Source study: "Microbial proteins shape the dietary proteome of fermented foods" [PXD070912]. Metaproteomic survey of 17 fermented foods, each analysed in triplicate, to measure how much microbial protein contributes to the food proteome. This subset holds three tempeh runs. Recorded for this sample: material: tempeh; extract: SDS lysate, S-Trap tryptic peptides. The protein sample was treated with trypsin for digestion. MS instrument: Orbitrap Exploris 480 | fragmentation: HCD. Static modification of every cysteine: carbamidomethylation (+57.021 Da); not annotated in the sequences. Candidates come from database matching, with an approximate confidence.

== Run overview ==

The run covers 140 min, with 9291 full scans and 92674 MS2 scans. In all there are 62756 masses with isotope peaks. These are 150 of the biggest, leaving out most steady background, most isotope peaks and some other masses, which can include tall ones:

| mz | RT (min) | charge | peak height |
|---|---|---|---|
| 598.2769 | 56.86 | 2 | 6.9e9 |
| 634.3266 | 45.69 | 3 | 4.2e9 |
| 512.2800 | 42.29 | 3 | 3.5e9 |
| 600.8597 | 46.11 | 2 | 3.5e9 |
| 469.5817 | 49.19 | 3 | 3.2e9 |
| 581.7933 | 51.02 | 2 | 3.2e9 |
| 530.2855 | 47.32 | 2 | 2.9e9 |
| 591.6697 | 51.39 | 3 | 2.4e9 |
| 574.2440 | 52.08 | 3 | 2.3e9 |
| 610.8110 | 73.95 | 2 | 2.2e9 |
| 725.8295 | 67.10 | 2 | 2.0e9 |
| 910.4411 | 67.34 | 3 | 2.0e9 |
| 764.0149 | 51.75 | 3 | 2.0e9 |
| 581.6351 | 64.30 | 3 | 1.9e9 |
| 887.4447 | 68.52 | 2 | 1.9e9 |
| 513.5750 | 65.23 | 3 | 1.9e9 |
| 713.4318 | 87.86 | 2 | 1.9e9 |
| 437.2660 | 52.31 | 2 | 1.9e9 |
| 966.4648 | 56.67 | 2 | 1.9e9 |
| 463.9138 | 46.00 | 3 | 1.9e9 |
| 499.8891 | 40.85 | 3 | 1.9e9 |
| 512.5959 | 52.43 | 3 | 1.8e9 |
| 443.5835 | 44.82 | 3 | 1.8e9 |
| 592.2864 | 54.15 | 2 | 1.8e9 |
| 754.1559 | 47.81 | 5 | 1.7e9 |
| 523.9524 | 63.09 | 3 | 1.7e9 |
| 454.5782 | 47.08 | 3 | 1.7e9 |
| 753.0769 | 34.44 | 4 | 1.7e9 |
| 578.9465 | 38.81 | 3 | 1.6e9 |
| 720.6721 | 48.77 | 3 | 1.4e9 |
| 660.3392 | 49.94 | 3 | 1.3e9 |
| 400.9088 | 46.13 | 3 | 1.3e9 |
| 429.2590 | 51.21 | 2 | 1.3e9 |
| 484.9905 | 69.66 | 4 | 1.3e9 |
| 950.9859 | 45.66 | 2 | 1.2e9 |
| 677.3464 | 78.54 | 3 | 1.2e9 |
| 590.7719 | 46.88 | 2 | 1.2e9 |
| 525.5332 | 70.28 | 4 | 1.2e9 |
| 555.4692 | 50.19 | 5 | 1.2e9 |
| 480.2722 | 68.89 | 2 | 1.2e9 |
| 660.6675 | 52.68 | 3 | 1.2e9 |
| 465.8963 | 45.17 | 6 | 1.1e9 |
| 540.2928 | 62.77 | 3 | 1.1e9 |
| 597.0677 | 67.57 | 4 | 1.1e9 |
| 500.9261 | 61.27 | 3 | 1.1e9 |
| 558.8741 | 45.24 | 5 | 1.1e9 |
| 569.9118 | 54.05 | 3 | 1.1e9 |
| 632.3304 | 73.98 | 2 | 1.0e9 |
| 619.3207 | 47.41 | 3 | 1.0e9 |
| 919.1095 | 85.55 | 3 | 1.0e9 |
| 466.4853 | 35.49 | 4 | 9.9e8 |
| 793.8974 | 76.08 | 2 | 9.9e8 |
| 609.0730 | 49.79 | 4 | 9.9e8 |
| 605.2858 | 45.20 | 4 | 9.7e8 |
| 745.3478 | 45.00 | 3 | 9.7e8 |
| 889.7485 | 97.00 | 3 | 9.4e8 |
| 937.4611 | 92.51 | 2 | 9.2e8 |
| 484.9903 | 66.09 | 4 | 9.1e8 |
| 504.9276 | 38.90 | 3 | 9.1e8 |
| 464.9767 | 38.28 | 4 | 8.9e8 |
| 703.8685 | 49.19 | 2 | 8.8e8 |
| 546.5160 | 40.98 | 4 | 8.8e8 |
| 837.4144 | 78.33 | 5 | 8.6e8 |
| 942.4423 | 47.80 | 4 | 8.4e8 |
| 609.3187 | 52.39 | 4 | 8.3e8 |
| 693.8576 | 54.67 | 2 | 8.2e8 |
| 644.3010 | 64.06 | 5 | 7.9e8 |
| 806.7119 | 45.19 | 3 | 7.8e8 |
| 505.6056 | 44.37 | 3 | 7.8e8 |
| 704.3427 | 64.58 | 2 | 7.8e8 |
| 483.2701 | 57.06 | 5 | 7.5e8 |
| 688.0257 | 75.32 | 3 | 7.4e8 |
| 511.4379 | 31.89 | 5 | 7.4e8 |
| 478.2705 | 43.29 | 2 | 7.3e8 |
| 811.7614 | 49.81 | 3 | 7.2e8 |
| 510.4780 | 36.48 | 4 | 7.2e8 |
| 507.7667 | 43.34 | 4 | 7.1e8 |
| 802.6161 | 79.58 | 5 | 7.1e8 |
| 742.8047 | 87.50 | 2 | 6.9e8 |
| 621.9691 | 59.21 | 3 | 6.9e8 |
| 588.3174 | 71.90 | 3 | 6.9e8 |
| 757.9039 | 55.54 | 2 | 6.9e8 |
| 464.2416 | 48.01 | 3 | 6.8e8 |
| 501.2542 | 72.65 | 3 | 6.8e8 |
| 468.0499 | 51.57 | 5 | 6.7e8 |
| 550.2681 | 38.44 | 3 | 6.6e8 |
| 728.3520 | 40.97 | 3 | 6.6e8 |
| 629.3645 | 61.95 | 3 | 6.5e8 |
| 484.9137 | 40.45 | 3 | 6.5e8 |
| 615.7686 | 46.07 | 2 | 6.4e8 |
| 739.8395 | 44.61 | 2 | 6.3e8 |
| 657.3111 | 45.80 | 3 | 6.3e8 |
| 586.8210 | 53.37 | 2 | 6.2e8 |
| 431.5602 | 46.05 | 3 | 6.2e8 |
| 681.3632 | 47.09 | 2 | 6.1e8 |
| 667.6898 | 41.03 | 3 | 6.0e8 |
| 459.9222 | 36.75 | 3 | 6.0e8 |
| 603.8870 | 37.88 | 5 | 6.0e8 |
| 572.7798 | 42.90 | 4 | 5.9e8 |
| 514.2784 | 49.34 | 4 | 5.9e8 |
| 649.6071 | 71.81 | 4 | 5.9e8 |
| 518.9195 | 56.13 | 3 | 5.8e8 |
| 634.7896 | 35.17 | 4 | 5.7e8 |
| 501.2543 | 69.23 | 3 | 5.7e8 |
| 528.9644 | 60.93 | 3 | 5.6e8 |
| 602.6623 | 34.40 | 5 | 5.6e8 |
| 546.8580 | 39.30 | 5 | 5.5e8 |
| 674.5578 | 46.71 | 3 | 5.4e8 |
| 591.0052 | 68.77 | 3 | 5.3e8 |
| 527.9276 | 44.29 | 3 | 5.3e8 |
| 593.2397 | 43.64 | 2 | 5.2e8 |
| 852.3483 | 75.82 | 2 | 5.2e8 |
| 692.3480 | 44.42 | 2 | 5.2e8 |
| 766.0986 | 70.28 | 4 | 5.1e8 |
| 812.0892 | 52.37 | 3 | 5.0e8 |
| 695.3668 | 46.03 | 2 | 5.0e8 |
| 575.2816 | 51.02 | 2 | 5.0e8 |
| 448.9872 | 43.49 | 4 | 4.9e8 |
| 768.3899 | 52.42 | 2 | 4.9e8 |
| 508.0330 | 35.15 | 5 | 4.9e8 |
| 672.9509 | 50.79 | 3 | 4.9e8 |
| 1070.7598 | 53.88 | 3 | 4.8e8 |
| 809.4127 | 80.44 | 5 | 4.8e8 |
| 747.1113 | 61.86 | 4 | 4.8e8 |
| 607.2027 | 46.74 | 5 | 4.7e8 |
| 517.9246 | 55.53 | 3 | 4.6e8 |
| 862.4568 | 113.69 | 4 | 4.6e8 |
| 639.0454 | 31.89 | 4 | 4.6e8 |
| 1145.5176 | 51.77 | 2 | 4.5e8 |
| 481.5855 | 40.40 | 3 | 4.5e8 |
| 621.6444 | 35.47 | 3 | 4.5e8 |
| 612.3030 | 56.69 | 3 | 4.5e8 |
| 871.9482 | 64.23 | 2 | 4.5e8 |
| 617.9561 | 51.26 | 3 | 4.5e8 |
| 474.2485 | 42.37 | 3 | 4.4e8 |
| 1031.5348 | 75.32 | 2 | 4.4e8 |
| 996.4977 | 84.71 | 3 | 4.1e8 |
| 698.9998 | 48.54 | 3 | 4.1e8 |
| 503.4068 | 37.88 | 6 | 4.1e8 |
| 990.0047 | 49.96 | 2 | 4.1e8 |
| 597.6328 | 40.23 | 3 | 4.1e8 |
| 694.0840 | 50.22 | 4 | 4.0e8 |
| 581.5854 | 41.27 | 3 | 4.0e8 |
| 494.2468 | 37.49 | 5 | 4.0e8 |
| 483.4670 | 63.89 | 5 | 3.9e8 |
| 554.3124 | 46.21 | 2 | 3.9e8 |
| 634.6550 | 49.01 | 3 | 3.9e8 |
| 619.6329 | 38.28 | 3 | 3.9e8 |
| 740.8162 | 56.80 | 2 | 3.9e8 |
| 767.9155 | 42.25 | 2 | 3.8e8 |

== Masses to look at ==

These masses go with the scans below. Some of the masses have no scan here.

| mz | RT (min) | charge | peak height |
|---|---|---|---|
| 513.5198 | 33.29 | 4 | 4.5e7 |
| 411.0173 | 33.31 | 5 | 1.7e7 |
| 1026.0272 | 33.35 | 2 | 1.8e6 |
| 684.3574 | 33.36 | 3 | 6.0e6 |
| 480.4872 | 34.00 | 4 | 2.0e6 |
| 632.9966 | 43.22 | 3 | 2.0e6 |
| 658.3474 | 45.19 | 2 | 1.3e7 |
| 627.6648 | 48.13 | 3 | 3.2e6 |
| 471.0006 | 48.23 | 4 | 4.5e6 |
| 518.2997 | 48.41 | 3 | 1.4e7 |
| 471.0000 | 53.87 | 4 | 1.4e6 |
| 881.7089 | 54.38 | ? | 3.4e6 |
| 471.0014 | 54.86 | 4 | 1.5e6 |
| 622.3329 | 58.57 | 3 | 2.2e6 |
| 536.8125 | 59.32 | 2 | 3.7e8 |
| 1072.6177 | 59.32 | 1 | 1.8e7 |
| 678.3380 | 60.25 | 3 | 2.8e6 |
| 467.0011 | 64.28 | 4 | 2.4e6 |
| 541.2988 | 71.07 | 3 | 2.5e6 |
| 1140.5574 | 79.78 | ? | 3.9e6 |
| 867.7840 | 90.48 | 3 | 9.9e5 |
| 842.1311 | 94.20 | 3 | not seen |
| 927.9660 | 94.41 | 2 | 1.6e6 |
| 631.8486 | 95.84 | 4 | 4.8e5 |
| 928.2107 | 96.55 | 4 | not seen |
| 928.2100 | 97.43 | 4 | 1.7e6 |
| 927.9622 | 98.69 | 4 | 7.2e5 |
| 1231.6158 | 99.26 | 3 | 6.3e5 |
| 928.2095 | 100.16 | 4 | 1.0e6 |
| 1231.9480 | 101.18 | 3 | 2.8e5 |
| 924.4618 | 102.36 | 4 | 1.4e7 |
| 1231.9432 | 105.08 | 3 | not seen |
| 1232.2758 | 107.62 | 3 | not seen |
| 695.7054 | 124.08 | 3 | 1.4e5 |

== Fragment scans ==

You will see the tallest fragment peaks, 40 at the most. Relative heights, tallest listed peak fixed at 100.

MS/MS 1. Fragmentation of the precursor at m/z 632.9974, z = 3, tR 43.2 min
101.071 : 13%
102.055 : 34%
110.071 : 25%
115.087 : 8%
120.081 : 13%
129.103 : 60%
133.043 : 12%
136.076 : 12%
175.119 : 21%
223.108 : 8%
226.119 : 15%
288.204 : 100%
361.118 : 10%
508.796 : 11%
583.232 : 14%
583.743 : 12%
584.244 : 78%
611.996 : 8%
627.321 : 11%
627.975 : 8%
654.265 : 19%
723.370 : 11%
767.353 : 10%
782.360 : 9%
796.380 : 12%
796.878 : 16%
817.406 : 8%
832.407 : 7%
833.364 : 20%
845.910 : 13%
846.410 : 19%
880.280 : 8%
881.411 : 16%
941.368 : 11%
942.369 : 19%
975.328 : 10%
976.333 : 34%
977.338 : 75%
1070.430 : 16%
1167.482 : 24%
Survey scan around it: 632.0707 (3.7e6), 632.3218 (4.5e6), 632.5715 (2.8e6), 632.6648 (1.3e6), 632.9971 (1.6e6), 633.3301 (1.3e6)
Match: KKM(+15.99)EKELINLATM(+15.99)CR [highly likely]
Ion assignments:
102.055	imm E
129.103	b2^2
133.043	imm C(cam)
175.119	y1
508.796	b8^2
583.232	y4
627.321	parent-NH3^3
654.265	y5
767.353	y6
817.406	y7-CH4SO
881.411	y7

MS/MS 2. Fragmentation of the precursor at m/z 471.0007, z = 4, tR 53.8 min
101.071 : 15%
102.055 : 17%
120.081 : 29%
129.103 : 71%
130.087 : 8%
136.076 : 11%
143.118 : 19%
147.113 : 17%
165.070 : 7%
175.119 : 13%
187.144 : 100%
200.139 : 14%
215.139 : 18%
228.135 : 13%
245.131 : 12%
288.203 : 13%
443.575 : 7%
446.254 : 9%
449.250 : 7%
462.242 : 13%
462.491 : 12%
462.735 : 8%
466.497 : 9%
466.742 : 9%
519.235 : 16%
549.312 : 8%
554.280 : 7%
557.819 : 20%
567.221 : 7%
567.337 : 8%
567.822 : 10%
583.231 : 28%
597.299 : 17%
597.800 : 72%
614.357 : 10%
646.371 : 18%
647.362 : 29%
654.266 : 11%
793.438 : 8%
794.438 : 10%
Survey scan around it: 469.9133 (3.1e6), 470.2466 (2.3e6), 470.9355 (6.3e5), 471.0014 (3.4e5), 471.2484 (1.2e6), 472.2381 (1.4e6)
Compared with scan 1, the neutral mass is about 16.00 Da lighter. Recurring here: scan 1's b2^2, y1, y4 and y5.
Match: KKMEKELINLATM(+15.99)CR [highly likely]
Ion assignments:
102.055	imm E
129.103	b2^2
175.119	y1
466.497	parent-H2O^4
466.742	parent-NH3^4
519.235	y4-CH4SO
549.312	b9-NH3^2
554.280	y9^2
557.819	b9^2
583.231	y4
614.357	b10^2
654.266	y5

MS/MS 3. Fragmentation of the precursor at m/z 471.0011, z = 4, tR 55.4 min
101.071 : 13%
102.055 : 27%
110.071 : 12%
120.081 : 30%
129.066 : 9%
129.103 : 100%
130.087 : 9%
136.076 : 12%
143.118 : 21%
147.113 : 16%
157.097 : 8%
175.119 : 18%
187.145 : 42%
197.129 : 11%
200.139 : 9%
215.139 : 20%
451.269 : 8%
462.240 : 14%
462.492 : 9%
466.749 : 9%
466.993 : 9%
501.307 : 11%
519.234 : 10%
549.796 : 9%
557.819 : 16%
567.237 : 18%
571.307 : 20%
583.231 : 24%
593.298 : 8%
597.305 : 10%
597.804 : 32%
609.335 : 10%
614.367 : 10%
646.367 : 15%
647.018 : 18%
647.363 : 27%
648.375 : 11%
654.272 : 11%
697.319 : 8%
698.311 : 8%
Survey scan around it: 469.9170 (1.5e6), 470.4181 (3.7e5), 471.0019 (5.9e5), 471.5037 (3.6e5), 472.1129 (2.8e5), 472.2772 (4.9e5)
Same precursor as scan 2, but 2 min later. Recurring here: that scan's b2^2, b9^2, b10^2, y1, y4 and y5.
Match: KKMEKELINLATM(+15.99)CR [highly likely]
Ion assignments:
102.055	imm E
129.103	b2^2
175.119	y1
466.749	parent-NH3^4
519.234	y4-CH4SO
557.819	b9^2
583.231	y4
614.367	b10^2
654.272	y5

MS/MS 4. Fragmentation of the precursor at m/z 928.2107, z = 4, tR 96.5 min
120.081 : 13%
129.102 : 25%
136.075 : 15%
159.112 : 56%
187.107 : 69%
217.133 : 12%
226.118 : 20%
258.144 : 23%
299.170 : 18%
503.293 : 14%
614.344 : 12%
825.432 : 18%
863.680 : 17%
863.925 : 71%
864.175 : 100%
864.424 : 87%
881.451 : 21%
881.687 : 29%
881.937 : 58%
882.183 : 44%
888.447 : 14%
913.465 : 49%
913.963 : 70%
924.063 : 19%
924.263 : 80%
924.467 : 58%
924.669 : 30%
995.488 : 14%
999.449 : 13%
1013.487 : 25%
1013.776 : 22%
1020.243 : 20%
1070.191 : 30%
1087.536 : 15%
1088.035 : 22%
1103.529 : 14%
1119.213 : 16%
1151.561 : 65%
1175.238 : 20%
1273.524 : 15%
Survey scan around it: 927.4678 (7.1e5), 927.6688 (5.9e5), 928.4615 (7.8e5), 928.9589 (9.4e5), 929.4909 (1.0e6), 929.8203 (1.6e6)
Match: SVAPFGLCFNSN(+0.98)KINAYPSVDLVM(+15.99)DKPNGPVWR [less likely]; SVAPFGLCFN(+0.98)SNKINAYPSVDLVM(+15.99)DKPNGPVWR [less likely]; SVAPFGLCFNSNKINAYPSVDLVM(+15.99)DKPNGPVWR with an M+1 precursor [less likely]; SVAPFGLCFNSNKINAYPSVDLVM(+15.99)DKPN(+0.98)GPVWR [less likely]
Ion assignments (best match):
120.081	imm F
136.075	imm Y
159.112	a2
187.107	b2
258.144	b3
299.170	int INA
614.344	y5
825.432	y7
863.925	y30^4
864.175	y30^4+i
864.424	y30^4+2i
881.687	y31^4
881.937	y31^4+i
882.183	y31^4+2i
913.465	y16^2
913.963	y16^2+i
1013.487	y26^3
1070.191	y28^3
1087.536	y19^2
1088.035	y19^2+i
1119.213	y29^3
1151.561	y30^3
1175.238	y31^3

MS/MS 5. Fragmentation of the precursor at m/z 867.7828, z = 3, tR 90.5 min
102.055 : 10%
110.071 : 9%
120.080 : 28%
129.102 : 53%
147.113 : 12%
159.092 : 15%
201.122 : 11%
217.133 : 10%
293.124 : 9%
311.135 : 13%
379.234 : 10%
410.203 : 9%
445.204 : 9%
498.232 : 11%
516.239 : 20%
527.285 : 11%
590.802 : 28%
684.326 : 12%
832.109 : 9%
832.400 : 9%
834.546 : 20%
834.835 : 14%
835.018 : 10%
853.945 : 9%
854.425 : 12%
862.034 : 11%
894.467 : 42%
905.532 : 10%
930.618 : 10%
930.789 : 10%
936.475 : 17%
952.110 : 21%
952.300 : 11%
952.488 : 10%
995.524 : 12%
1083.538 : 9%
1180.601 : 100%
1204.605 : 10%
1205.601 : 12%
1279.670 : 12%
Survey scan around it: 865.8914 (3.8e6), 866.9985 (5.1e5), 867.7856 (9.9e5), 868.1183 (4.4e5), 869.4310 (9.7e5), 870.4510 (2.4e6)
Match: AASGSAAPAPIPGSSVVPFTTMQSAVAK with an M+1 precursor [highly likely]
Ion assignments:
120.080	imm F
129.102	y1-H2O
147.113	y1
201.122	y2-NH3
379.234	int PAPI
445.204	b6
498.232	b7-H2O
516.239	b7
527.285	int PGSSVV
590.802	y11^2
684.326	b9
853.945	y17^2
894.467	b11
936.475	y9
1083.538	y10
1180.601	y11
1204.605	b15-H2O
1205.601	b15-H2O+i
1279.670	y12

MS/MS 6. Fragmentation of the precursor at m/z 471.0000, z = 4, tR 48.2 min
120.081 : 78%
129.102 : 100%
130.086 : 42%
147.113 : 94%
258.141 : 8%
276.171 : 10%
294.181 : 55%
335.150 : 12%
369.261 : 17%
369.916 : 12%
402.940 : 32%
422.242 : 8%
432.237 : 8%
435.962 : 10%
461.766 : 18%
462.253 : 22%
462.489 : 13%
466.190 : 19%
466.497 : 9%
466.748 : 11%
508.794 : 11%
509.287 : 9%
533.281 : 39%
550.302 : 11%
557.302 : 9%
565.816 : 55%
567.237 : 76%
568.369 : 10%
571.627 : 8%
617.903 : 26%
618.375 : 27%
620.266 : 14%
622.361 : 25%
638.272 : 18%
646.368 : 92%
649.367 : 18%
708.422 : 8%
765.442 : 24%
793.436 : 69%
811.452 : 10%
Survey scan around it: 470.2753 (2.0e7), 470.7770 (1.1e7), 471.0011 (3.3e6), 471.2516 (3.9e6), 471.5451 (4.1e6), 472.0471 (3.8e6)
Compared with scan 1, the neutral mass is about 16.00 Da lighter. The peaks in common include scan 1's b2^2 and b8^2. Shifted by that mass: scan 1's y4 to 567.237, y5 to 638.272.
Match: KKM(+15.99)EKELINLATMCR [almost certain]
Ion assignments:
129.102	b2^2
335.150	y2
466.190	y3
466.497	parent-H2O^4
466.748	parent-H2O^4+i
508.794	b8^2
533.281	b4
557.302	b9-NH3^2
565.816	b9^2
567.237	y4
620.266	y5-H2O
622.361	b10^2
638.272	y5
649.367	b11-NH3^2

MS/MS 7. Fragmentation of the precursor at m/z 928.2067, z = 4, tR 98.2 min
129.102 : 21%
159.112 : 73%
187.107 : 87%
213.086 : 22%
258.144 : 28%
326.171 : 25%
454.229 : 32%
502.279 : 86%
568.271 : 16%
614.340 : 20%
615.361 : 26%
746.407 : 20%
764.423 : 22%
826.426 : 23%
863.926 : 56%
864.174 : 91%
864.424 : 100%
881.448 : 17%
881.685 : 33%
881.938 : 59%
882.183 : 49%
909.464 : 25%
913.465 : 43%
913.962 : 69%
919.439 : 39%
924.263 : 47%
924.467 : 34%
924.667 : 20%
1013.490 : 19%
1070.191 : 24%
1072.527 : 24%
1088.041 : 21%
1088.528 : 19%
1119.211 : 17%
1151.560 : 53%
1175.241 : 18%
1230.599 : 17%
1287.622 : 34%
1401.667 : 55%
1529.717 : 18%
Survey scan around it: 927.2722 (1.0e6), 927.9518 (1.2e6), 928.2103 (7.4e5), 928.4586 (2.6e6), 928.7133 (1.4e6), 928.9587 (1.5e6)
Match: SVAPFGLCFNSNKINAYPSVDLVM(+15.99)DKPN(+0.98)GPVWR [highly likely]
Ion assignments:
159.112	a2
187.107	b2
258.144	b3
614.340	y5
826.426	y7
863.926	y30^4
864.174	y30^4+i
864.424	y30^4+2i
881.685	y31^4
881.938	y31^4+i
882.183	y31^4+2i
913.962	y16^2
1013.490	y26^3
1070.191	y28^3
1088.041	y19^2
1119.211	y29^3
1151.560	y30^3
1175.241	y31^3

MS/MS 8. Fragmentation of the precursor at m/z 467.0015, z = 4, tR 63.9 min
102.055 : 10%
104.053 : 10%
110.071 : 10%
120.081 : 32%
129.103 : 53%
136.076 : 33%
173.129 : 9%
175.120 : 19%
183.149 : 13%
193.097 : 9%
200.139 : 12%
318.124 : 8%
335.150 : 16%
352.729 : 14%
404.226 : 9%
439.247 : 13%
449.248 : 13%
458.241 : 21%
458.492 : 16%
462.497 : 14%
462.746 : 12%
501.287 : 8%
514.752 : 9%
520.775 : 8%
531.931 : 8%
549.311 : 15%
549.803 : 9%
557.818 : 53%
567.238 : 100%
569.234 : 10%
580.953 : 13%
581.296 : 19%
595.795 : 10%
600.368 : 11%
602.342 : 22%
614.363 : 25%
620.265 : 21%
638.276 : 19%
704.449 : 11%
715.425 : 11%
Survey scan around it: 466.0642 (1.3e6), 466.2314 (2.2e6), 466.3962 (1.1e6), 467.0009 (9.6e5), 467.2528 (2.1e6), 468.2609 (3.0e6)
Compared with scan 6, this peptide measures about 15.99 Da lighter. The peaks in common include scan 6's b2^2, y2, y4 and y5. Moved by the same mass, divided by the ion's charge: that scan's b9^2 to 557.818, b10^2 to 614.363.
Match: KKMEKELINLATMCR [highly likely]
Ion assignments:
102.055	imm E
104.053	imm M
129.103	b2^2
175.120	y1
318.124	y2-NH3
335.150	y2
462.497	parent-H2O^4
462.746	parent-NH3^4
549.311	b9-NH3^2
557.818	b9^2
567.238	y4
614.363	b10^2
620.265	y5-H2O
638.276	y5

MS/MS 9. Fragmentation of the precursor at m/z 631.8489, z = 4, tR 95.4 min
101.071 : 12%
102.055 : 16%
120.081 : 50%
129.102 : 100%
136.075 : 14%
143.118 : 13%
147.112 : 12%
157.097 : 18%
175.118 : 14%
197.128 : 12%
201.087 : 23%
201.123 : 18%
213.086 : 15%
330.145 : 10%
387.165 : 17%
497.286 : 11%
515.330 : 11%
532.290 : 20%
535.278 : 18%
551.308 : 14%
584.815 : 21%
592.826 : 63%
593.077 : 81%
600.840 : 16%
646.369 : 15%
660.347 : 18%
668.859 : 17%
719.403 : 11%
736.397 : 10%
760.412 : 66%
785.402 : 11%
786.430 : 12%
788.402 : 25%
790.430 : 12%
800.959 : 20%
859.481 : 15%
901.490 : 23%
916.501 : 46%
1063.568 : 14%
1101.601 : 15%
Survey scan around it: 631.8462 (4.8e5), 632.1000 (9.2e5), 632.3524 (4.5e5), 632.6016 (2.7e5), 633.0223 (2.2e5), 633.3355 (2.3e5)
Match: GVPDLSKLTNAEVVSLLQYHAAAK [highly likely]
Ion assignments:
101.071	imm Q
102.055	imm E
129.102	a2
136.075	imm Y
147.112	y1
157.097	b2
201.123	y2-NH3
497.286	y5
551.308	y10^2
592.826	y22^4
593.077	y22^4+i
600.840	y11^2
660.347	y6
719.403	y20^3
788.402	y7
901.490	y8
1101.601	y10

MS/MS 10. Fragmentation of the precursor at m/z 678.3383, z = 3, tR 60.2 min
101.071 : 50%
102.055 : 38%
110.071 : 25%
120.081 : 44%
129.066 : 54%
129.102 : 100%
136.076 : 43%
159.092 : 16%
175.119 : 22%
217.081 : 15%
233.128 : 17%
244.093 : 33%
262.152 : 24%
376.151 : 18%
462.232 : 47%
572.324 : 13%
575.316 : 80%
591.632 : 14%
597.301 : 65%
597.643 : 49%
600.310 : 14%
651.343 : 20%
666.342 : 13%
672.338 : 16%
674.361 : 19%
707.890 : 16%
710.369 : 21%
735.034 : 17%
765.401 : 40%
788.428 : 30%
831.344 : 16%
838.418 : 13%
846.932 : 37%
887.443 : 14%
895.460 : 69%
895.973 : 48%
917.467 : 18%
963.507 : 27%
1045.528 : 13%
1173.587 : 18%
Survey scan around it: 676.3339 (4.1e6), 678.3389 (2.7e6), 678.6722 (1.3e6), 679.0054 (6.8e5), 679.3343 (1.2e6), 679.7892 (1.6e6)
Match: GADPYDLKQQENVLAESR [almost certain]
Ion assignments:
101.071	a2
102.055	imm E
129.066	b2
136.076	imm Y
175.119	y1
217.081	int ES
244.093	b3
262.152	y2
376.151	int DPY
462.232	y4
575.316	y5
651.343	y11^2
672.338	parent-H2O^3
707.890	y12^2
765.401	y13^2
788.428	y7
838.418	y14-NH3^2
846.932	y14^2
895.460	y15^2
917.467	y8
1045.528	y9
1173.587	y10

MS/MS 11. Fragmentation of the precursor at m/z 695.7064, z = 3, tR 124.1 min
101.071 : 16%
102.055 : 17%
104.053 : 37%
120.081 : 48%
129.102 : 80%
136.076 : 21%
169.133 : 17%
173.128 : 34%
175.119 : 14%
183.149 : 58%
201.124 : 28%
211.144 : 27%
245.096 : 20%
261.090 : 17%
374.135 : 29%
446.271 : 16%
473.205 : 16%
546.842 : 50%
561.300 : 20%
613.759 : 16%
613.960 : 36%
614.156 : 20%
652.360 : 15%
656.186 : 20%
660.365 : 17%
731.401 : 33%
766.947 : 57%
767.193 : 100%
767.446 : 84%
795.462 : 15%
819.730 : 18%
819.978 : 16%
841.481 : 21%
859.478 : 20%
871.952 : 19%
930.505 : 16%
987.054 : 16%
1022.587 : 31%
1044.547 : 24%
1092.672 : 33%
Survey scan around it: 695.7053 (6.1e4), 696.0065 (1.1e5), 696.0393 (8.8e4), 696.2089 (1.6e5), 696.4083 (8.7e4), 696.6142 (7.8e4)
Match: (+42.01)-AMEVTQILLNAQAVDGTLR [almost certain]
Ion assignments:
101.071	imm Q
102.055	imm E
104.053	imm M
175.119	y1
245.096	b2
374.135	b3
446.271	y4
473.205	b4
561.300	y5
660.365	y6
731.401	y7
859.478	y8
930.505	y9
1044.547	y10

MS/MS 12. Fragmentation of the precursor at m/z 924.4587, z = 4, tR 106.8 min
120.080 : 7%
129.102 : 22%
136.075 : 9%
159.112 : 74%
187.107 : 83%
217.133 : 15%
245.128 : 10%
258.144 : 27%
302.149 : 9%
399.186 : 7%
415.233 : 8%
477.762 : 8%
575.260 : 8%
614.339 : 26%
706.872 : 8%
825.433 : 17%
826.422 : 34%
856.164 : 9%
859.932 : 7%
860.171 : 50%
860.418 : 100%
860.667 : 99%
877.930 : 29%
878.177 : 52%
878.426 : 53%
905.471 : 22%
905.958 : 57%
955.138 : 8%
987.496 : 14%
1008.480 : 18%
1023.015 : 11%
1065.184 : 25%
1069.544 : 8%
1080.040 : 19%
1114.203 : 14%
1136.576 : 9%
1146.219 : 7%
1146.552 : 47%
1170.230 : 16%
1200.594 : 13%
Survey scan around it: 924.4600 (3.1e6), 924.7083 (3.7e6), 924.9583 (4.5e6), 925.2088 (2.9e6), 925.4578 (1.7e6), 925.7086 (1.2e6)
Match: SVAPFGLCFNSN(+0.98)KINAYPSVDLVMDKPN(+0.98)GPVWR [less likely]; SVAPFGLCFN(+0.98)SNKINAYPSVDLVMDKPN(+0.98)GPVWR [less likely]; SVAPFGLCFNSNKINAYPSVDLVMDKPN(+0.98)GPVWR with an M+1 precursor [less likely]
Ion assignments (best match):
120.080	imm F
136.075	imm Y
159.112	a2
187.107	b2
217.133	int PF-CO
245.128	int PF
258.144	b3
302.149	int PFG
399.186	int PSVD
415.233	int VAPF
477.762	y8^2
575.260	int PFGLC
614.339	y5
706.872	y12^2
826.422	y7
860.171	y30^4
860.418	y30^4+i
860.667	y30^4+2i
877.930	y31^4
878.177	y31^4+i
878.426	y31^4+2i
905.958	y16^2
955.138	y25^3
987.496	y17^2
1008.480	y26^3
1023.015	y18^2
1065.184	y28^3
1069.544	y9
1080.040	y19^2
1114.203	y29^3
1136.576	y20^2
1146.552	y30^3
1170.230	y31^3
1200.594	y10

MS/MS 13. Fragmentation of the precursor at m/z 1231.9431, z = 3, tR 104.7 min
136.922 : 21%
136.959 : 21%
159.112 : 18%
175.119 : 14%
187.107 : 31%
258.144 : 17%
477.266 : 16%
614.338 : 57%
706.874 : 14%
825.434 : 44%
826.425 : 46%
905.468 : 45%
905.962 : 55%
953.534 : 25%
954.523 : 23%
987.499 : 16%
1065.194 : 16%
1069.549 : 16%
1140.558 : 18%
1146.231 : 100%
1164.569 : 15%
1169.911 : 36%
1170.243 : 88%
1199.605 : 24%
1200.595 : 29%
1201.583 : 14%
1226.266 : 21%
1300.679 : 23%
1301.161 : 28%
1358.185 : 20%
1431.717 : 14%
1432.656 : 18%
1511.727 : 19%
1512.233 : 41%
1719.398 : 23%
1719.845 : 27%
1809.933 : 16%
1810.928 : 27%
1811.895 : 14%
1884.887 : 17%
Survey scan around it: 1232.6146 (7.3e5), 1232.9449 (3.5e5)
Compared with scan 7, this peptide measures about 15.99 Da lighter. Recurring here: scan 7's b2, b3, y5 and y7. Moved by the same mass, divided by the ion's charge: that scan's y16^2 to 905.962, y30^3 to 1146.231, y31^3 to 1169.911.
Match: SVAPFGLCFNSNKINAYPSVDLVMDKPN(+0.98)GPVWR [more likely than not]
Ion assignments:
159.112	a2
175.119	y1
187.107	b2
258.144	b3
614.338	y5
706.874	y12^2
826.425	y7
905.962	y16^2
954.523	y8
987.499	y17^2
1069.549	y9
1146.231	y30^3
1169.911	y31^3
1170.243	y31^3+i
1200.595	y10
1226.266	parent-NH3^3
1301.161	y23^2
1358.185	y24^2
1431.717	y25^2
1511.727	y26^2
1512.233	y26^2+i
1810.928	y16

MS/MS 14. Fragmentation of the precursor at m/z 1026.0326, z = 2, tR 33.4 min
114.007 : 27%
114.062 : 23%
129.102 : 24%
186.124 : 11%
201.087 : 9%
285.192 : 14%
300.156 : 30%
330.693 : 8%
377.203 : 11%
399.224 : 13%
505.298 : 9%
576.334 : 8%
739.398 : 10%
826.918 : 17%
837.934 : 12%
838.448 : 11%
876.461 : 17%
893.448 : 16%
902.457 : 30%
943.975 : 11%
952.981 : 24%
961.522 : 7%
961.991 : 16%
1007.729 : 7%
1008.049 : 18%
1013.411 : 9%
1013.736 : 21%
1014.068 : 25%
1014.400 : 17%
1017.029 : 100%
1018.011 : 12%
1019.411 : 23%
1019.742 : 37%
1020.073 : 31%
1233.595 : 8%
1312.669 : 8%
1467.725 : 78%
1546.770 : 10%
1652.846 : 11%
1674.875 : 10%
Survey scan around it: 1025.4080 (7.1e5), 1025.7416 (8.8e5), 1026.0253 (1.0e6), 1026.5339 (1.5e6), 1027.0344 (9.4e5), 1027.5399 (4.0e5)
Match: EAVVGKPHHEEVYAKETK [almost certain]
Ion assignments:
129.102	y1-H2O
186.124	int GK
201.087	b2
285.192	int VGK
300.156	b3
377.203	y3
399.224	b4
505.298	y4
576.334	y5
739.398	y6
826.918	y14^2
837.934	b15^2
876.461	y15^2
893.448	b16-H2O^2
902.457	b16^2
943.975	b17-H2O^2
952.981	b17^2
961.522	y17^2
1017.029	parent-H2O^2
1233.595	y10
1312.669	b12
1467.725	y12
1546.770	b14
1652.846	y14
1674.875	b15

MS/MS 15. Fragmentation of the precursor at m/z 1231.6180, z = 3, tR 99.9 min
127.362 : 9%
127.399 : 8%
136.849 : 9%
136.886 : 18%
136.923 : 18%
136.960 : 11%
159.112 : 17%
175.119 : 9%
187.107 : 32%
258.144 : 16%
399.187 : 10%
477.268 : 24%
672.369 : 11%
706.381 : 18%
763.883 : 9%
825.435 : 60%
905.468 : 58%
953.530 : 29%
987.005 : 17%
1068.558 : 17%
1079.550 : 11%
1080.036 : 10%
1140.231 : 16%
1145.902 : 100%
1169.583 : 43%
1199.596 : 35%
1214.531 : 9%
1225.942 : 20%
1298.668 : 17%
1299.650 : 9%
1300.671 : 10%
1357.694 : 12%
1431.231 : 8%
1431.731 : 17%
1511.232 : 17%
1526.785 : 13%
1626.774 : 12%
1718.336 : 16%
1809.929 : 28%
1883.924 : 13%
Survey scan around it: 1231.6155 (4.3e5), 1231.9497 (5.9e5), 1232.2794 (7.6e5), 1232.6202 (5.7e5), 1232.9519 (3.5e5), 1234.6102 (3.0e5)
Against scan 7, this peptide measures about 16.97 Da lighter. Recurring here: scan 7's b2 and b3. Shifted by that mass, divided by the ion's charge: that scan's y16^2 to 905.468, y19^2 to 1079.550, y30^3 to 1145.902, y31^3 to 1169.583.
Match: SVAPFGLCFNSNKINAYPSVDLVMDKPNGPVWR [almost certain]
Ion assignments:
159.112	a2
175.119	y1
187.107	b2
258.144	b3
399.187	int PSVD
477.268	y8^2
672.369	b7
706.381	y12^2
763.883	y13^2
825.435	y7
905.468	y16^2
953.530	y8
987.005	y17^2
1068.558	y9
1079.550	y19^2
1145.902	y30^3
1169.583	y31^3
1199.596	y10
1225.942	parent-NH3^3
1298.668	y11
1300.671	y23^2
1357.694	y24^2
1431.231	y25^2
1431.731	y25^2+i
1511.232	y26^2
1526.785	y13
1718.336	y30^2
1809.929	y16
1883.924	b17

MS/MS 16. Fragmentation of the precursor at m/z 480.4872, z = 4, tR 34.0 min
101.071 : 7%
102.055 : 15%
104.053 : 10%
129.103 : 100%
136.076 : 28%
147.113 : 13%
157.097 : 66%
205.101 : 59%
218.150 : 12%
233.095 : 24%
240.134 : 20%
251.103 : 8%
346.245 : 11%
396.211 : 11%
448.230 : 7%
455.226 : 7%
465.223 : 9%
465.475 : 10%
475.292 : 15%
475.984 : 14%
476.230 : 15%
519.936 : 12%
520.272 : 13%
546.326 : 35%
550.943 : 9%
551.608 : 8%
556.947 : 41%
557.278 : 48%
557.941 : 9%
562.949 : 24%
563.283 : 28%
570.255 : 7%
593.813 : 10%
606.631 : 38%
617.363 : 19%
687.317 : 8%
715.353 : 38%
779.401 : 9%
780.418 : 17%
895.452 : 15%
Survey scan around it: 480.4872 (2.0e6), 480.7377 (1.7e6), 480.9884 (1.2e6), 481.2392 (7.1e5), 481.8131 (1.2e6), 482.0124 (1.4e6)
Match: TMEKGGEYKDYAAEKAK [almost certain]
Ion assignments:
102.055	imm E
104.053	imm M
129.103	y1-H2O
136.076	imm Y
147.113	y1
205.101	a2
218.150	y2
233.095	b2
346.245	y3
396.211	y10^3
448.230	y8^2
455.226	y16^4
475.292	y4
475.984	parent-H2O^4
476.230	parent-NH3^4
519.936	y14^3
520.272	y14^3+i
546.326	y5
562.949	y15^3
563.283	y15^3+i
570.255	b10^2
593.813	y10^2
606.631	y16^3
617.363	y6
715.353	y13^2
779.401	y14^2
780.418	y7
895.452	y8

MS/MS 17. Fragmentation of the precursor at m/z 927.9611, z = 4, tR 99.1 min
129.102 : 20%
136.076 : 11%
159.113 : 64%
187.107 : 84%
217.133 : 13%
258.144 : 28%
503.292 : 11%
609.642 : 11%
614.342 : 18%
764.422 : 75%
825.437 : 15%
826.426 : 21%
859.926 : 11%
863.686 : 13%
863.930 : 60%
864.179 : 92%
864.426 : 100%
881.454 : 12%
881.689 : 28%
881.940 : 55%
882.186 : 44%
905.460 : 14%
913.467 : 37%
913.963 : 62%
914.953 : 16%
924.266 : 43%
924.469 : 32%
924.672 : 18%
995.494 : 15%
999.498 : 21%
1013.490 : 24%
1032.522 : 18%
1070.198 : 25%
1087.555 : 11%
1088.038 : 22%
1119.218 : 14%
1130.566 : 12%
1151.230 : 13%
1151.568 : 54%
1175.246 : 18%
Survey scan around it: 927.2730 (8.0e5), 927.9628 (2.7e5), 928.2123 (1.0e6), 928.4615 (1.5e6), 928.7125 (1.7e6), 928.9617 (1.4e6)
Relative to scan 7, this peptide measures about 0.98 Da lighter. Recurring here: that scan's b2, b3 and y5. Moved by the same mass, divided by the ion's charge: scan 7's y7 to 825.437, y16^2 to 913.467, y30^3 to 1151.230.
Match: SVAPFGLCFNSNKINAYPSVDLVM(+15.99)DKPNGPVWR [about even]
Ion assignments:
136.076	imm Y
159.113	a2
187.107	b2
258.144	b3
614.342	y5
825.437	y7
913.467	y16^2
913.963	y16^2+i
1151.230	y30^3

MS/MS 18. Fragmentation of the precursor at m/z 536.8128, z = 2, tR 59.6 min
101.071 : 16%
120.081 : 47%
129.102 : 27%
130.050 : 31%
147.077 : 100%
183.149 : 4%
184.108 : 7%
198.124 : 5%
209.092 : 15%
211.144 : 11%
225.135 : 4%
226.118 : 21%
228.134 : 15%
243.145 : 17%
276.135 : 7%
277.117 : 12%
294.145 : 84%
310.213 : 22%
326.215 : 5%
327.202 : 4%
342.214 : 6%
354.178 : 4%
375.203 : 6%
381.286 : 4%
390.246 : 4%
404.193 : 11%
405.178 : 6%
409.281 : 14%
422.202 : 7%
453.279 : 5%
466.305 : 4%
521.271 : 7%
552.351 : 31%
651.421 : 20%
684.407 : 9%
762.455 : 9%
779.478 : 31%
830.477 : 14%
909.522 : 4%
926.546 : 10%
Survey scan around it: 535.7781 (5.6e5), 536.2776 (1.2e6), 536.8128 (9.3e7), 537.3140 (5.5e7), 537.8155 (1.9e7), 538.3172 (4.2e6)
Match: NKPLVVQFQ [almost certain]
Ion assignments:
101.071	imm Q
120.081	imm F
130.050	y1-NH3
147.077	y1
183.149	int PL-CO
211.144	int PL
225.135	b2-H2O
226.118	b2-NH3
228.134	int VQ
243.145	b2
276.135	y2-H2O
277.117	y2-NH3
294.145	y2
310.213	int PLV
326.215	b6^2
327.202	int VVQ
375.203	int VQF
390.246	b7^2
404.193	y3-H2O
405.178	y3-NH3
409.281	int PLVV
422.202	y3
453.279	b4
521.271	y4
552.351	b5
651.421	b6
684.407	int PLVVQF
762.455	b7-NH3
779.478	b7
830.477	y7
909.522	b8-NH3
926.546	b8

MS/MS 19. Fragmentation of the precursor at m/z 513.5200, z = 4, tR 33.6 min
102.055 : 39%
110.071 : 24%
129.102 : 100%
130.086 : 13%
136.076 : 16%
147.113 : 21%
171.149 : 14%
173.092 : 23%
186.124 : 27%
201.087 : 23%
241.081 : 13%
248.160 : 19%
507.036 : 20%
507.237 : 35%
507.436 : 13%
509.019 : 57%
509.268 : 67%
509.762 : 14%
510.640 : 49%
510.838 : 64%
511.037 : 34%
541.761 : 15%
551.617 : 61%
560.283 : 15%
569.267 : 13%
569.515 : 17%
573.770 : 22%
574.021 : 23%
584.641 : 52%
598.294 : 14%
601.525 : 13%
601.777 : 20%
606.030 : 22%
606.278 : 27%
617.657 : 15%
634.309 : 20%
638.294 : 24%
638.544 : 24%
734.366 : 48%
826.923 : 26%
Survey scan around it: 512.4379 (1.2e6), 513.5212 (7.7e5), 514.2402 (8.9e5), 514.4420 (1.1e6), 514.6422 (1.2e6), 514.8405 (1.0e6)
Match: EAVVGKPHHEEVYAKETK [highly likely]
Ion assignments:
102.055	a1
110.071	imm H
129.102	y1-H2O
130.086	y1-NH3
136.076	imm Y
147.113	y1
173.092	a2
186.124	int GK
201.087	b2
248.160	y2
509.019	parent-H2O^4
509.268	parent-NH3^4
551.617	y14^3
584.641	y15^3
598.294	b11-H2O^2
617.657	y16^3
734.366	y12^2
826.923	y14^2

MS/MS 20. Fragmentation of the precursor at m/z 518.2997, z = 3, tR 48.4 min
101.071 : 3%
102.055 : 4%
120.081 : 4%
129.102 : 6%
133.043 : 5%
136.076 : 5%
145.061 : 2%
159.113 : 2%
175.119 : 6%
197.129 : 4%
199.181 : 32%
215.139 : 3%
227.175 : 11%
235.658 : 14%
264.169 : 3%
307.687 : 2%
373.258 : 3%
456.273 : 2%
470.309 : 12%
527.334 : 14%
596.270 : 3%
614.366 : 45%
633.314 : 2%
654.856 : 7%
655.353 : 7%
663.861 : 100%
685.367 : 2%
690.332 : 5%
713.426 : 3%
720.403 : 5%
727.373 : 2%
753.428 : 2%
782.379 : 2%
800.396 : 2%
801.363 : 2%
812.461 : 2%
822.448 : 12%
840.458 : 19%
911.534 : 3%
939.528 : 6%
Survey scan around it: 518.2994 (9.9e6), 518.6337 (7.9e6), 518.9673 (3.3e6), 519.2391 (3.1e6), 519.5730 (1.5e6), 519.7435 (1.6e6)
Match: LLPRGESSVSGPVVR [almost certain]
Ion assignments:
102.055	imm E
145.061	int SG
175.119	y1
197.129	int PV
199.181	a2
227.175	b2
235.658	y4^2
264.169	y5^2
307.687	y6^2
373.258	y3
470.309	y4
527.334	y5
614.366	y6
654.856	y13-H2O^2
655.353	y13-NH3^2
663.861	y13^2
713.426	y7
720.403	y14^2
753.428	b7
812.461	a8
822.448	b8-H2O
840.458	b8
911.534	a9
939.528	b9

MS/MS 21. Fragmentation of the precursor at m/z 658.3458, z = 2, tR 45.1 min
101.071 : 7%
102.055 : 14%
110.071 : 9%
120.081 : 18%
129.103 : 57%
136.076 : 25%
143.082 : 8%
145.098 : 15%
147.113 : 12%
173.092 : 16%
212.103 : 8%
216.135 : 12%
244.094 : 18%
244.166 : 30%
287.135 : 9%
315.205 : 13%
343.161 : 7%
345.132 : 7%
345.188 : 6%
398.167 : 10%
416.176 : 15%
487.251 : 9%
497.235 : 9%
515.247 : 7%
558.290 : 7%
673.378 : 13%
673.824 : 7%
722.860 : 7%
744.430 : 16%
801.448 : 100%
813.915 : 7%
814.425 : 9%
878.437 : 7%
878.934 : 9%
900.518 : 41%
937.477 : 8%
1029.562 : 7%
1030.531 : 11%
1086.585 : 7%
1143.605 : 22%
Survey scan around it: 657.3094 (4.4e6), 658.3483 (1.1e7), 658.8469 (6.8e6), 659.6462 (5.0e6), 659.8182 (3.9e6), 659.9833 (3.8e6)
Match: VTGGEAGAASSLAPK [more likely than not]
Ion assignments:
102.055	imm E
129.103	y1-H2O
147.113	y1
244.094	int GGE
244.166	y2
287.135	int GAAS
315.205	y3
487.251	a6
497.235	b6-H2O
515.247	b6
558.290	y13^2
744.430	y8
801.448	y9

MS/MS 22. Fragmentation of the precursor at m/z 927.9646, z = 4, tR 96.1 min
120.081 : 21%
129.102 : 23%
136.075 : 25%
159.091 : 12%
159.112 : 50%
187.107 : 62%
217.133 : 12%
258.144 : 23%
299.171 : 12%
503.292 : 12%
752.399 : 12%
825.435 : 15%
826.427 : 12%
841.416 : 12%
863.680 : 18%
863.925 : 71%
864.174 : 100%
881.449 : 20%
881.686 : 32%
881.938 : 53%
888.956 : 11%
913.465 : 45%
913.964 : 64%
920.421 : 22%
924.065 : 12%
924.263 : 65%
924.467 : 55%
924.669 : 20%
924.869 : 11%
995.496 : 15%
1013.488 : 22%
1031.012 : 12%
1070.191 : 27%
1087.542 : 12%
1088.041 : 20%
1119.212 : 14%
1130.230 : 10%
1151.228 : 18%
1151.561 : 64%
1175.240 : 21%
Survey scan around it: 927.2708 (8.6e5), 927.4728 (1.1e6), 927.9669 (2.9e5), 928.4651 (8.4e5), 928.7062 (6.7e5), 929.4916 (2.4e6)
Relative to scan 7, this peptide measures about 0.97 Da lighter. Recurring here: that scan's b2 and b3. Shifted by that mass, divided by the ion's charge: scan 7's y16^2 to 913.465, y19^2 to 1087.542, y30^3 to 1151.228, y30^4 to 863.680.
Match: SVAPFGLCFNSNKINAYPSVDLVM(+15.99)DKPNGPVWR [about even]
Ion assignments:
120.081	imm F
136.075	imm Y
159.091	imm W
159.112	a2
187.107	b2
258.144	b3
299.171	int INA
825.435	y7
863.680	y30^4
863.925	y30^4+i
864.174	y30^4+2i
913.465	y16^2
913.964	y16^2+i
1087.542	y19^2
1088.041	y19^2+i
1151.228	y30^3
1151.561	y30^3+i

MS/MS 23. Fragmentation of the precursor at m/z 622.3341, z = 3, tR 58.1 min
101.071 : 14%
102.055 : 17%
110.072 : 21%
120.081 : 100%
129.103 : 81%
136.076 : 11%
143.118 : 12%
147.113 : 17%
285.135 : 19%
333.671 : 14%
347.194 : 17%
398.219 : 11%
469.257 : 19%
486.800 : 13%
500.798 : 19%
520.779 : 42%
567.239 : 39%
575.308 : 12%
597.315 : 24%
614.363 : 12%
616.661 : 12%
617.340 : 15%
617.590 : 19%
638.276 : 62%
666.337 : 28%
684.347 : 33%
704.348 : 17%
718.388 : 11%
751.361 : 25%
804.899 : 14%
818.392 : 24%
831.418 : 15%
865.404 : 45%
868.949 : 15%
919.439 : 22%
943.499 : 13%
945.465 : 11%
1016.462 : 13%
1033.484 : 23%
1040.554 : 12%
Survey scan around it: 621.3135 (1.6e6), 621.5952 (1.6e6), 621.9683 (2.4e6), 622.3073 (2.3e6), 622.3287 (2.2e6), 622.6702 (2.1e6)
Same neutral mass as scan 8, at another charge, but 6 min earlier. Shared peaks include that scan's b2^2, b10^2, y4 and y5.
Match: KKMEKELINLATMCR [highly likely]
Ion assignments:
102.055	imm E
129.103	b2^2
500.798	b8^2
567.239	y4
614.363	b10^2
616.661	parent-NH3^3
638.276	y5
751.361	y6
804.899	y13^2
865.404	y7
868.949	y14^2
Probably co-isolated: HFLAQSFNTNEDIAEK, 3+, precursor 621.97. Ions: y1 147.113, b2 285.135, y3 347.194, b3 398.219, b4 469.257, y5 575.308, b5 597.315, b6 684.347, y6 704.348, y7 818.392, b7 831.418, y8 919.439, b8 945.465, y9 1033.484

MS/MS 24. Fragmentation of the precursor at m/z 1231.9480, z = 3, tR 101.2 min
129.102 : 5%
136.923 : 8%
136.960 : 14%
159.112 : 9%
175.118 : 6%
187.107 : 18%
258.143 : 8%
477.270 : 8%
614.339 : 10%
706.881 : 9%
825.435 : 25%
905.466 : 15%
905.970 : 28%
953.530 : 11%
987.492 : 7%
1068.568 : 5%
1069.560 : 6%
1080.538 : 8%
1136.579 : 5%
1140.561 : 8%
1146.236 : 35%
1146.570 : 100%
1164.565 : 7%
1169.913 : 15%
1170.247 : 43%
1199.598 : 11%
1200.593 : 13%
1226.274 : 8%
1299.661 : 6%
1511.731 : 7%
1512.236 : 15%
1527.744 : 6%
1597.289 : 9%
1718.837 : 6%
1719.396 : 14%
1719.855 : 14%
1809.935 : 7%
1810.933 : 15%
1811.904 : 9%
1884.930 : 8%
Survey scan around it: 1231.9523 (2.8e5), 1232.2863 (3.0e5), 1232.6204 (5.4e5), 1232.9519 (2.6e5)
Match: no confident match

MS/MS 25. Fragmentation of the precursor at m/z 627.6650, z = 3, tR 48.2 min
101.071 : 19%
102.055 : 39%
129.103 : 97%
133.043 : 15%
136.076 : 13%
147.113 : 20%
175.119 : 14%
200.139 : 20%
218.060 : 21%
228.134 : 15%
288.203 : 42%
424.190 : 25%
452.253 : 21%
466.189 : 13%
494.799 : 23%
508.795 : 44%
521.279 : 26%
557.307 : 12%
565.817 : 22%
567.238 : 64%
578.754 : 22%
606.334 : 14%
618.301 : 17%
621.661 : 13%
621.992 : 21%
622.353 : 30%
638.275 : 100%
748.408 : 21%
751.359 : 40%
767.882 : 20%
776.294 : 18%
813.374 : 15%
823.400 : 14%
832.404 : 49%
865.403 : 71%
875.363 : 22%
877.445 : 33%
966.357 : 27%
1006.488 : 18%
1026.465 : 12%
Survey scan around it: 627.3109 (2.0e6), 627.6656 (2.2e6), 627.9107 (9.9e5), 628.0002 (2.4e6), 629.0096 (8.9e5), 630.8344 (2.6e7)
Same neutral mass as scan 6, in a different charge state and at about the same time. Shared peaks include that scan's b2^2, b8^2, b9^2, b10^2, y3, y4 and y5.
Match: KKM(+15.99)EKELINLATMCR [almost certain]
Ion assignments:
102.055	imm E
129.103	b2^2
133.043	imm C(cam)
175.119	y1
200.139	int IN-CO
228.134	int IN
452.253	b7^2
466.189	y3
508.795	b8^2
557.307	b9-NH3^2
565.817	b9^2
567.238	y4
606.334	parent-CH4SO^3
621.661	parent-H2O^3
621.992	parent-NH3^3
622.353	b10^2
638.275	y5
751.359	y6
865.403	y7

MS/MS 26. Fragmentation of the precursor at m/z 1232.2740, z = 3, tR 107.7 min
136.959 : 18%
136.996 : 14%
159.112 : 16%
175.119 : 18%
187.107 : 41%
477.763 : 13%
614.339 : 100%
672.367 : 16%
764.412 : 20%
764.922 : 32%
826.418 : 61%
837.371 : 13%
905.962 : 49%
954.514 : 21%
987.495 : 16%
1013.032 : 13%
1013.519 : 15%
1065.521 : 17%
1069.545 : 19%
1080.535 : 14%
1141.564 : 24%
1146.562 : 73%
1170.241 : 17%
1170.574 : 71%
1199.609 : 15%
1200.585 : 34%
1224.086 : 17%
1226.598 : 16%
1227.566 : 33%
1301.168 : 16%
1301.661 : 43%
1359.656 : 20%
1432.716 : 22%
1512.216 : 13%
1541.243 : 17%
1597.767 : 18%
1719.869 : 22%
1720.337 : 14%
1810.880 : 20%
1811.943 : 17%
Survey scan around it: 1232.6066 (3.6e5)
Match: SVAPFGLCFNSNKIN(+0.98)AYPSVDLVMDKPN(+0.98)GPVWR [about even]; SVAPFGLCFN(+0.98)SNKINAYPSVDLVMDKPN(+0.98)GPVWR [less likely]; SVAPFGLCFNSN(+0.98)KINAYPSVDLVMDKPN(+0.98)GPVWR [less likely]
These differ only in where the modification sits.
Ion assignments (best match):
159.112	a2
175.119	y1
187.107	b2
477.763	y8^2
614.339	y5
672.367	b7
826.418	y7
905.962	y16^2
954.514	y8
987.495	y17^2
1069.545	y9
1080.535	y19^2
1146.562	y30^3
1170.241	y31^3
1200.585	y10
1226.598	parent-NH3^3
1301.661	y23^2
1512.216	y26^2
1541.243	b28^2
1810.880	y16

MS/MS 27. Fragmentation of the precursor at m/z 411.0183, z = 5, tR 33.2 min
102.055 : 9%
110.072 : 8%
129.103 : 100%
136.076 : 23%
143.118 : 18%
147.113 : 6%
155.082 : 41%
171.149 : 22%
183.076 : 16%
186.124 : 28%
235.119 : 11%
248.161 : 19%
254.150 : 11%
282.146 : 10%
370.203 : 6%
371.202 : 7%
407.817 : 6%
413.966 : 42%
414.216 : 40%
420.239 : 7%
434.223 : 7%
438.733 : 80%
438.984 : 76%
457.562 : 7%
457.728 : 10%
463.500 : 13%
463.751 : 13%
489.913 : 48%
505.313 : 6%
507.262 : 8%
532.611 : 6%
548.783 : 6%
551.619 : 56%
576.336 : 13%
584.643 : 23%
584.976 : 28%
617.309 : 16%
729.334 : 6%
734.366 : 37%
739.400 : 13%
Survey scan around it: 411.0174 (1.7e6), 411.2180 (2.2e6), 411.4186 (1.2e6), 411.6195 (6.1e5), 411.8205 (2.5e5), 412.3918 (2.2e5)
The same neutral mass as scan 19, at another charge and at about the same time. Shared peaks include that scan's y1, y2, y12^2, y14^3 and y15^3.
Match: EAVVGKPHHEEVYAKETK [almost certain]
Ion assignments:
102.055	a1
110.072	imm H
129.103	y1-H2O
136.076	imm Y
147.113	y1
183.076	b2-H2O
248.161	y2
282.146	b3-H2O
370.203	y6^2
420.239	int GKPH
457.562	y11^3
489.913	y12^3
532.611	y13^3
548.783	y9^2
551.619	y14^3
576.336	y5
584.643	y15^3
584.976	y15^3+i
617.309	y10^2
729.334	int PHHEEV
734.366	y12^2
739.400	y6

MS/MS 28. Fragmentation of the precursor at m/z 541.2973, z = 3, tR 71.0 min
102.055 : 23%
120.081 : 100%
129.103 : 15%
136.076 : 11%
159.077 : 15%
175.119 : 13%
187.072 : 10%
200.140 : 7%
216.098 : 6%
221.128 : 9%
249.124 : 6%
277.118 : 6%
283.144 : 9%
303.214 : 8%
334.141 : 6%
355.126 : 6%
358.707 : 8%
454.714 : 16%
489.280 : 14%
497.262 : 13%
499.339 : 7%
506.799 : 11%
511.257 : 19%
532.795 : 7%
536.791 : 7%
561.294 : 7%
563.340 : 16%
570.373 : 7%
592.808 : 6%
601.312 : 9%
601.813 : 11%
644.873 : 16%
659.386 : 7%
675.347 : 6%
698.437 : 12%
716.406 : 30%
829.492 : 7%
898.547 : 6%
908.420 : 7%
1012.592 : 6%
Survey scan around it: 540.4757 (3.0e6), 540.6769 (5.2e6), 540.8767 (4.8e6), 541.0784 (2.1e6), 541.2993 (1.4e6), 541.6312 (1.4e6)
Match: DAFYLNSLQAPVKR [almost certain]
Ion assignments:
120.081	imm F
136.076	imm Y
159.077	a2
175.119	y1
187.072	b2
303.214	y2
334.141	b3
499.339	y4
506.799	y9^2
563.340	y10^2
570.373	y5
644.873	y11^2
698.437	y6
898.547	y8
1012.592	y9
Probably co-isolated: TNKPHESNIVETFEENLGGIGEKR, 5+, precursor 540.48. Ions: b2 216.098, y4 489.280, y6 659.386, y7 716.406, y8 829.492, b8 908.420

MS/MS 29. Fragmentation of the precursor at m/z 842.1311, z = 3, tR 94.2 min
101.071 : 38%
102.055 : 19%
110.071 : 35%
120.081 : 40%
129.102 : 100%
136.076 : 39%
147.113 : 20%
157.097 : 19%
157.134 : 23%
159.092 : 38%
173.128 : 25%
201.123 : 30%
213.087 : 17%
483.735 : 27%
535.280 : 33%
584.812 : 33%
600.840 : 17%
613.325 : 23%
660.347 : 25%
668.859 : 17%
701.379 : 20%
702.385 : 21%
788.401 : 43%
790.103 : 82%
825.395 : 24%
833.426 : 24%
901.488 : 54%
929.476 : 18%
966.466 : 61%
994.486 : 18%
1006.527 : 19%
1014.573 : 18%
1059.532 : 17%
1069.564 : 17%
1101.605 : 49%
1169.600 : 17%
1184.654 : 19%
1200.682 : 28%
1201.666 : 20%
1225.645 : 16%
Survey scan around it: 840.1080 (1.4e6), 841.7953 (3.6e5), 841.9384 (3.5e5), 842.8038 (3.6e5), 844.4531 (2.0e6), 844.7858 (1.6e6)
Same neutral mass as scan 9, in a different charge state. The peaks in common include that scan's b2, y1, y6, y7, y8, y10 and y11^2.
Match: GVPDLSKLTNAEVVSLLQYHAAAK [highly likely]
Ion assignments:
101.071	imm Q
102.055	imm E
110.071	imm H
129.102	a2
136.076	imm Y
147.113	y1
157.097	b2
201.123	y2-NH3
213.087	int PD
600.840	y11^2
613.325	b12^2
660.347	y6
788.401	y7
790.103	y22^3
901.488	y8
1014.573	y9
1101.605	y10
1184.654	y22^2
1200.682	y11
1225.645	b12

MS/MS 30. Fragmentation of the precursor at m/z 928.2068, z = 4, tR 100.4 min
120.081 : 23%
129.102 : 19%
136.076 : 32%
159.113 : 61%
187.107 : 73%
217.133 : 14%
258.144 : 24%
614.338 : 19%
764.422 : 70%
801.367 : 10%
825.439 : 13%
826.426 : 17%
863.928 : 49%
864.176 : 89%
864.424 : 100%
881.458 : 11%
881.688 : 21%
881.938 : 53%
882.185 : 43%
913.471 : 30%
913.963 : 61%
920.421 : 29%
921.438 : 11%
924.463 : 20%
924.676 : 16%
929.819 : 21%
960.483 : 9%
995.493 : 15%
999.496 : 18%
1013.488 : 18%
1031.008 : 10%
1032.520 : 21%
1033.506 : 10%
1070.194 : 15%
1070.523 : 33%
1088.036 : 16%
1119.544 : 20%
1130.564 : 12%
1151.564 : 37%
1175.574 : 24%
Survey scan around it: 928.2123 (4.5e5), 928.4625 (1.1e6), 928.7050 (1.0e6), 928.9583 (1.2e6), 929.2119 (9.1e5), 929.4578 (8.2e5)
Same precursor as scan 7, but 2 min later. The peaks in common include scan 7's y7, y16^2, y19^2, y26^3, y28^3, y30^3, y30^4 and y31^4.
Match: SVAPFGLCFNSNKINAYPSVDLVM(+15.99)DKPN(+0.98)GPVWR [highly likely]
Ion assignments:
120.081	imm F
136.076	imm Y
159.113	a2
187.107	b2
258.144	b3
614.338	y5
826.426	y7
863.928	y30^4
864.176	y30^4+i
864.424	y30^4+2i
881.688	y31^4
881.938	y31^4+i
882.185	y31^4+2i
913.963	y16^2
995.493	y17^2
1013.488	y26^3
1031.008	y18^2
1070.194	y28^3
1070.523	y28^3+i
1088.036	y19^2
1151.564	y30^3

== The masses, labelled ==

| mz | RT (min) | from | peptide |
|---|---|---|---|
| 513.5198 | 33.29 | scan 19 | EAVVGKPHHEEVYAKETK |
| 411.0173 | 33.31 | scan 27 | EAVVGKPHHEEVYAKETK |
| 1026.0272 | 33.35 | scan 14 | EAVVGKPHHEEVYAKETK |
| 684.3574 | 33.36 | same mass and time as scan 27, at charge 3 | EAVVGKPHHEEVYAKETK |
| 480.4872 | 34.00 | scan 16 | TMEKGGEYKDYAAEKAK |
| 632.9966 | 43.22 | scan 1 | KKM(+15.99)EKELINLATM(+15.99)CR |
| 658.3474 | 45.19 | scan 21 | VTGGEAGAASSLAPK (uncertain) |
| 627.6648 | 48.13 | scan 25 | KKM(+15.99)EKELINLATMCR |
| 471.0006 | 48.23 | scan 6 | KKM(+15.99)EKELINLATMCR |
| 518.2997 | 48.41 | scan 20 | LLPRGESSVSGPVVR |
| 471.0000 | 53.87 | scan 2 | KKMEKELINLATM(+15.99)CR |
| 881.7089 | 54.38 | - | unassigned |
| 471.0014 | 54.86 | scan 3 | KKMEKELINLATM(+15.99)CR |
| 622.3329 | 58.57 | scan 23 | KKMEKELINLATMCR |
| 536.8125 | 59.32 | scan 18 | NKPLVVQFQ |
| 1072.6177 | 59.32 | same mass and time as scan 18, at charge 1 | NKPLVVQFQ |
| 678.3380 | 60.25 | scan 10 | GADPYDLKQQENVLAESR |
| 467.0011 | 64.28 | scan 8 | KKMEKELINLATMCR |
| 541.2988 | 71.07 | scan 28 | DAFYLNSLQAPVKR |
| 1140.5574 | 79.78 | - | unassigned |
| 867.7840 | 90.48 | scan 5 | AASGSAAPAPIPGSSVVPFTTMQSAVAK with an M+1 precursor |
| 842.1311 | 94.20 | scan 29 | GVPDLSKLTNAEVVSLLQYHAAAK |
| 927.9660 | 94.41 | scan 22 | SVAPFGLCFNSNKINAYPSVDLVM(+15.99)DKPNGPVWR (uncertain) |
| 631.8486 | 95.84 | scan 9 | GVPDLSKLTNAEVVSLLQYHAAAK |
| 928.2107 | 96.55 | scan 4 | SVAPFGLCFNSN(+0.98)KINAYPSVDLVM(+15.99)DKPNGPVWR (only a guess) |
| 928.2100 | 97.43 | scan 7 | SVAPFGLCFNSNKINAYPSVDLVM(+15.99)DKPN(+0.98)GPVWR |
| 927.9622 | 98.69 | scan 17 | SVAPFGLCFNSNKINAYPSVDLVM(+15.99)DKPNGPVWR (uncertain) |
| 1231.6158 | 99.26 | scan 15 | SVAPFGLCFNSNKINAYPSVDLVMDKPNGPVWR |
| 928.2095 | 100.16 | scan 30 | SVAPFGLCFNSNKINAYPSVDLVM(+15.99)DKPN(+0.98)GPVWR |
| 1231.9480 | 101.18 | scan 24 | unassigned |
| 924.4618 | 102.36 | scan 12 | SVAPFGLCFNSN(+0.98)KINAYPSVDLVMDKPN(+0.98)GPVWR (modification uncertain) |
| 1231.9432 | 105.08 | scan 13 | SVAPFGLCFNSNKINAYPSVDLVMDKPN(+0.98)GPVWR (uncertain) |
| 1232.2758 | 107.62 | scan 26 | SVAPFGLCFNSNKIN(+0.98)AYPSVDLVMDKPN(+0.98)GPVWR (site uncertain) |
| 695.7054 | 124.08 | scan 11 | (+42.01)-AMEVTQILLNAQAVDGTLR |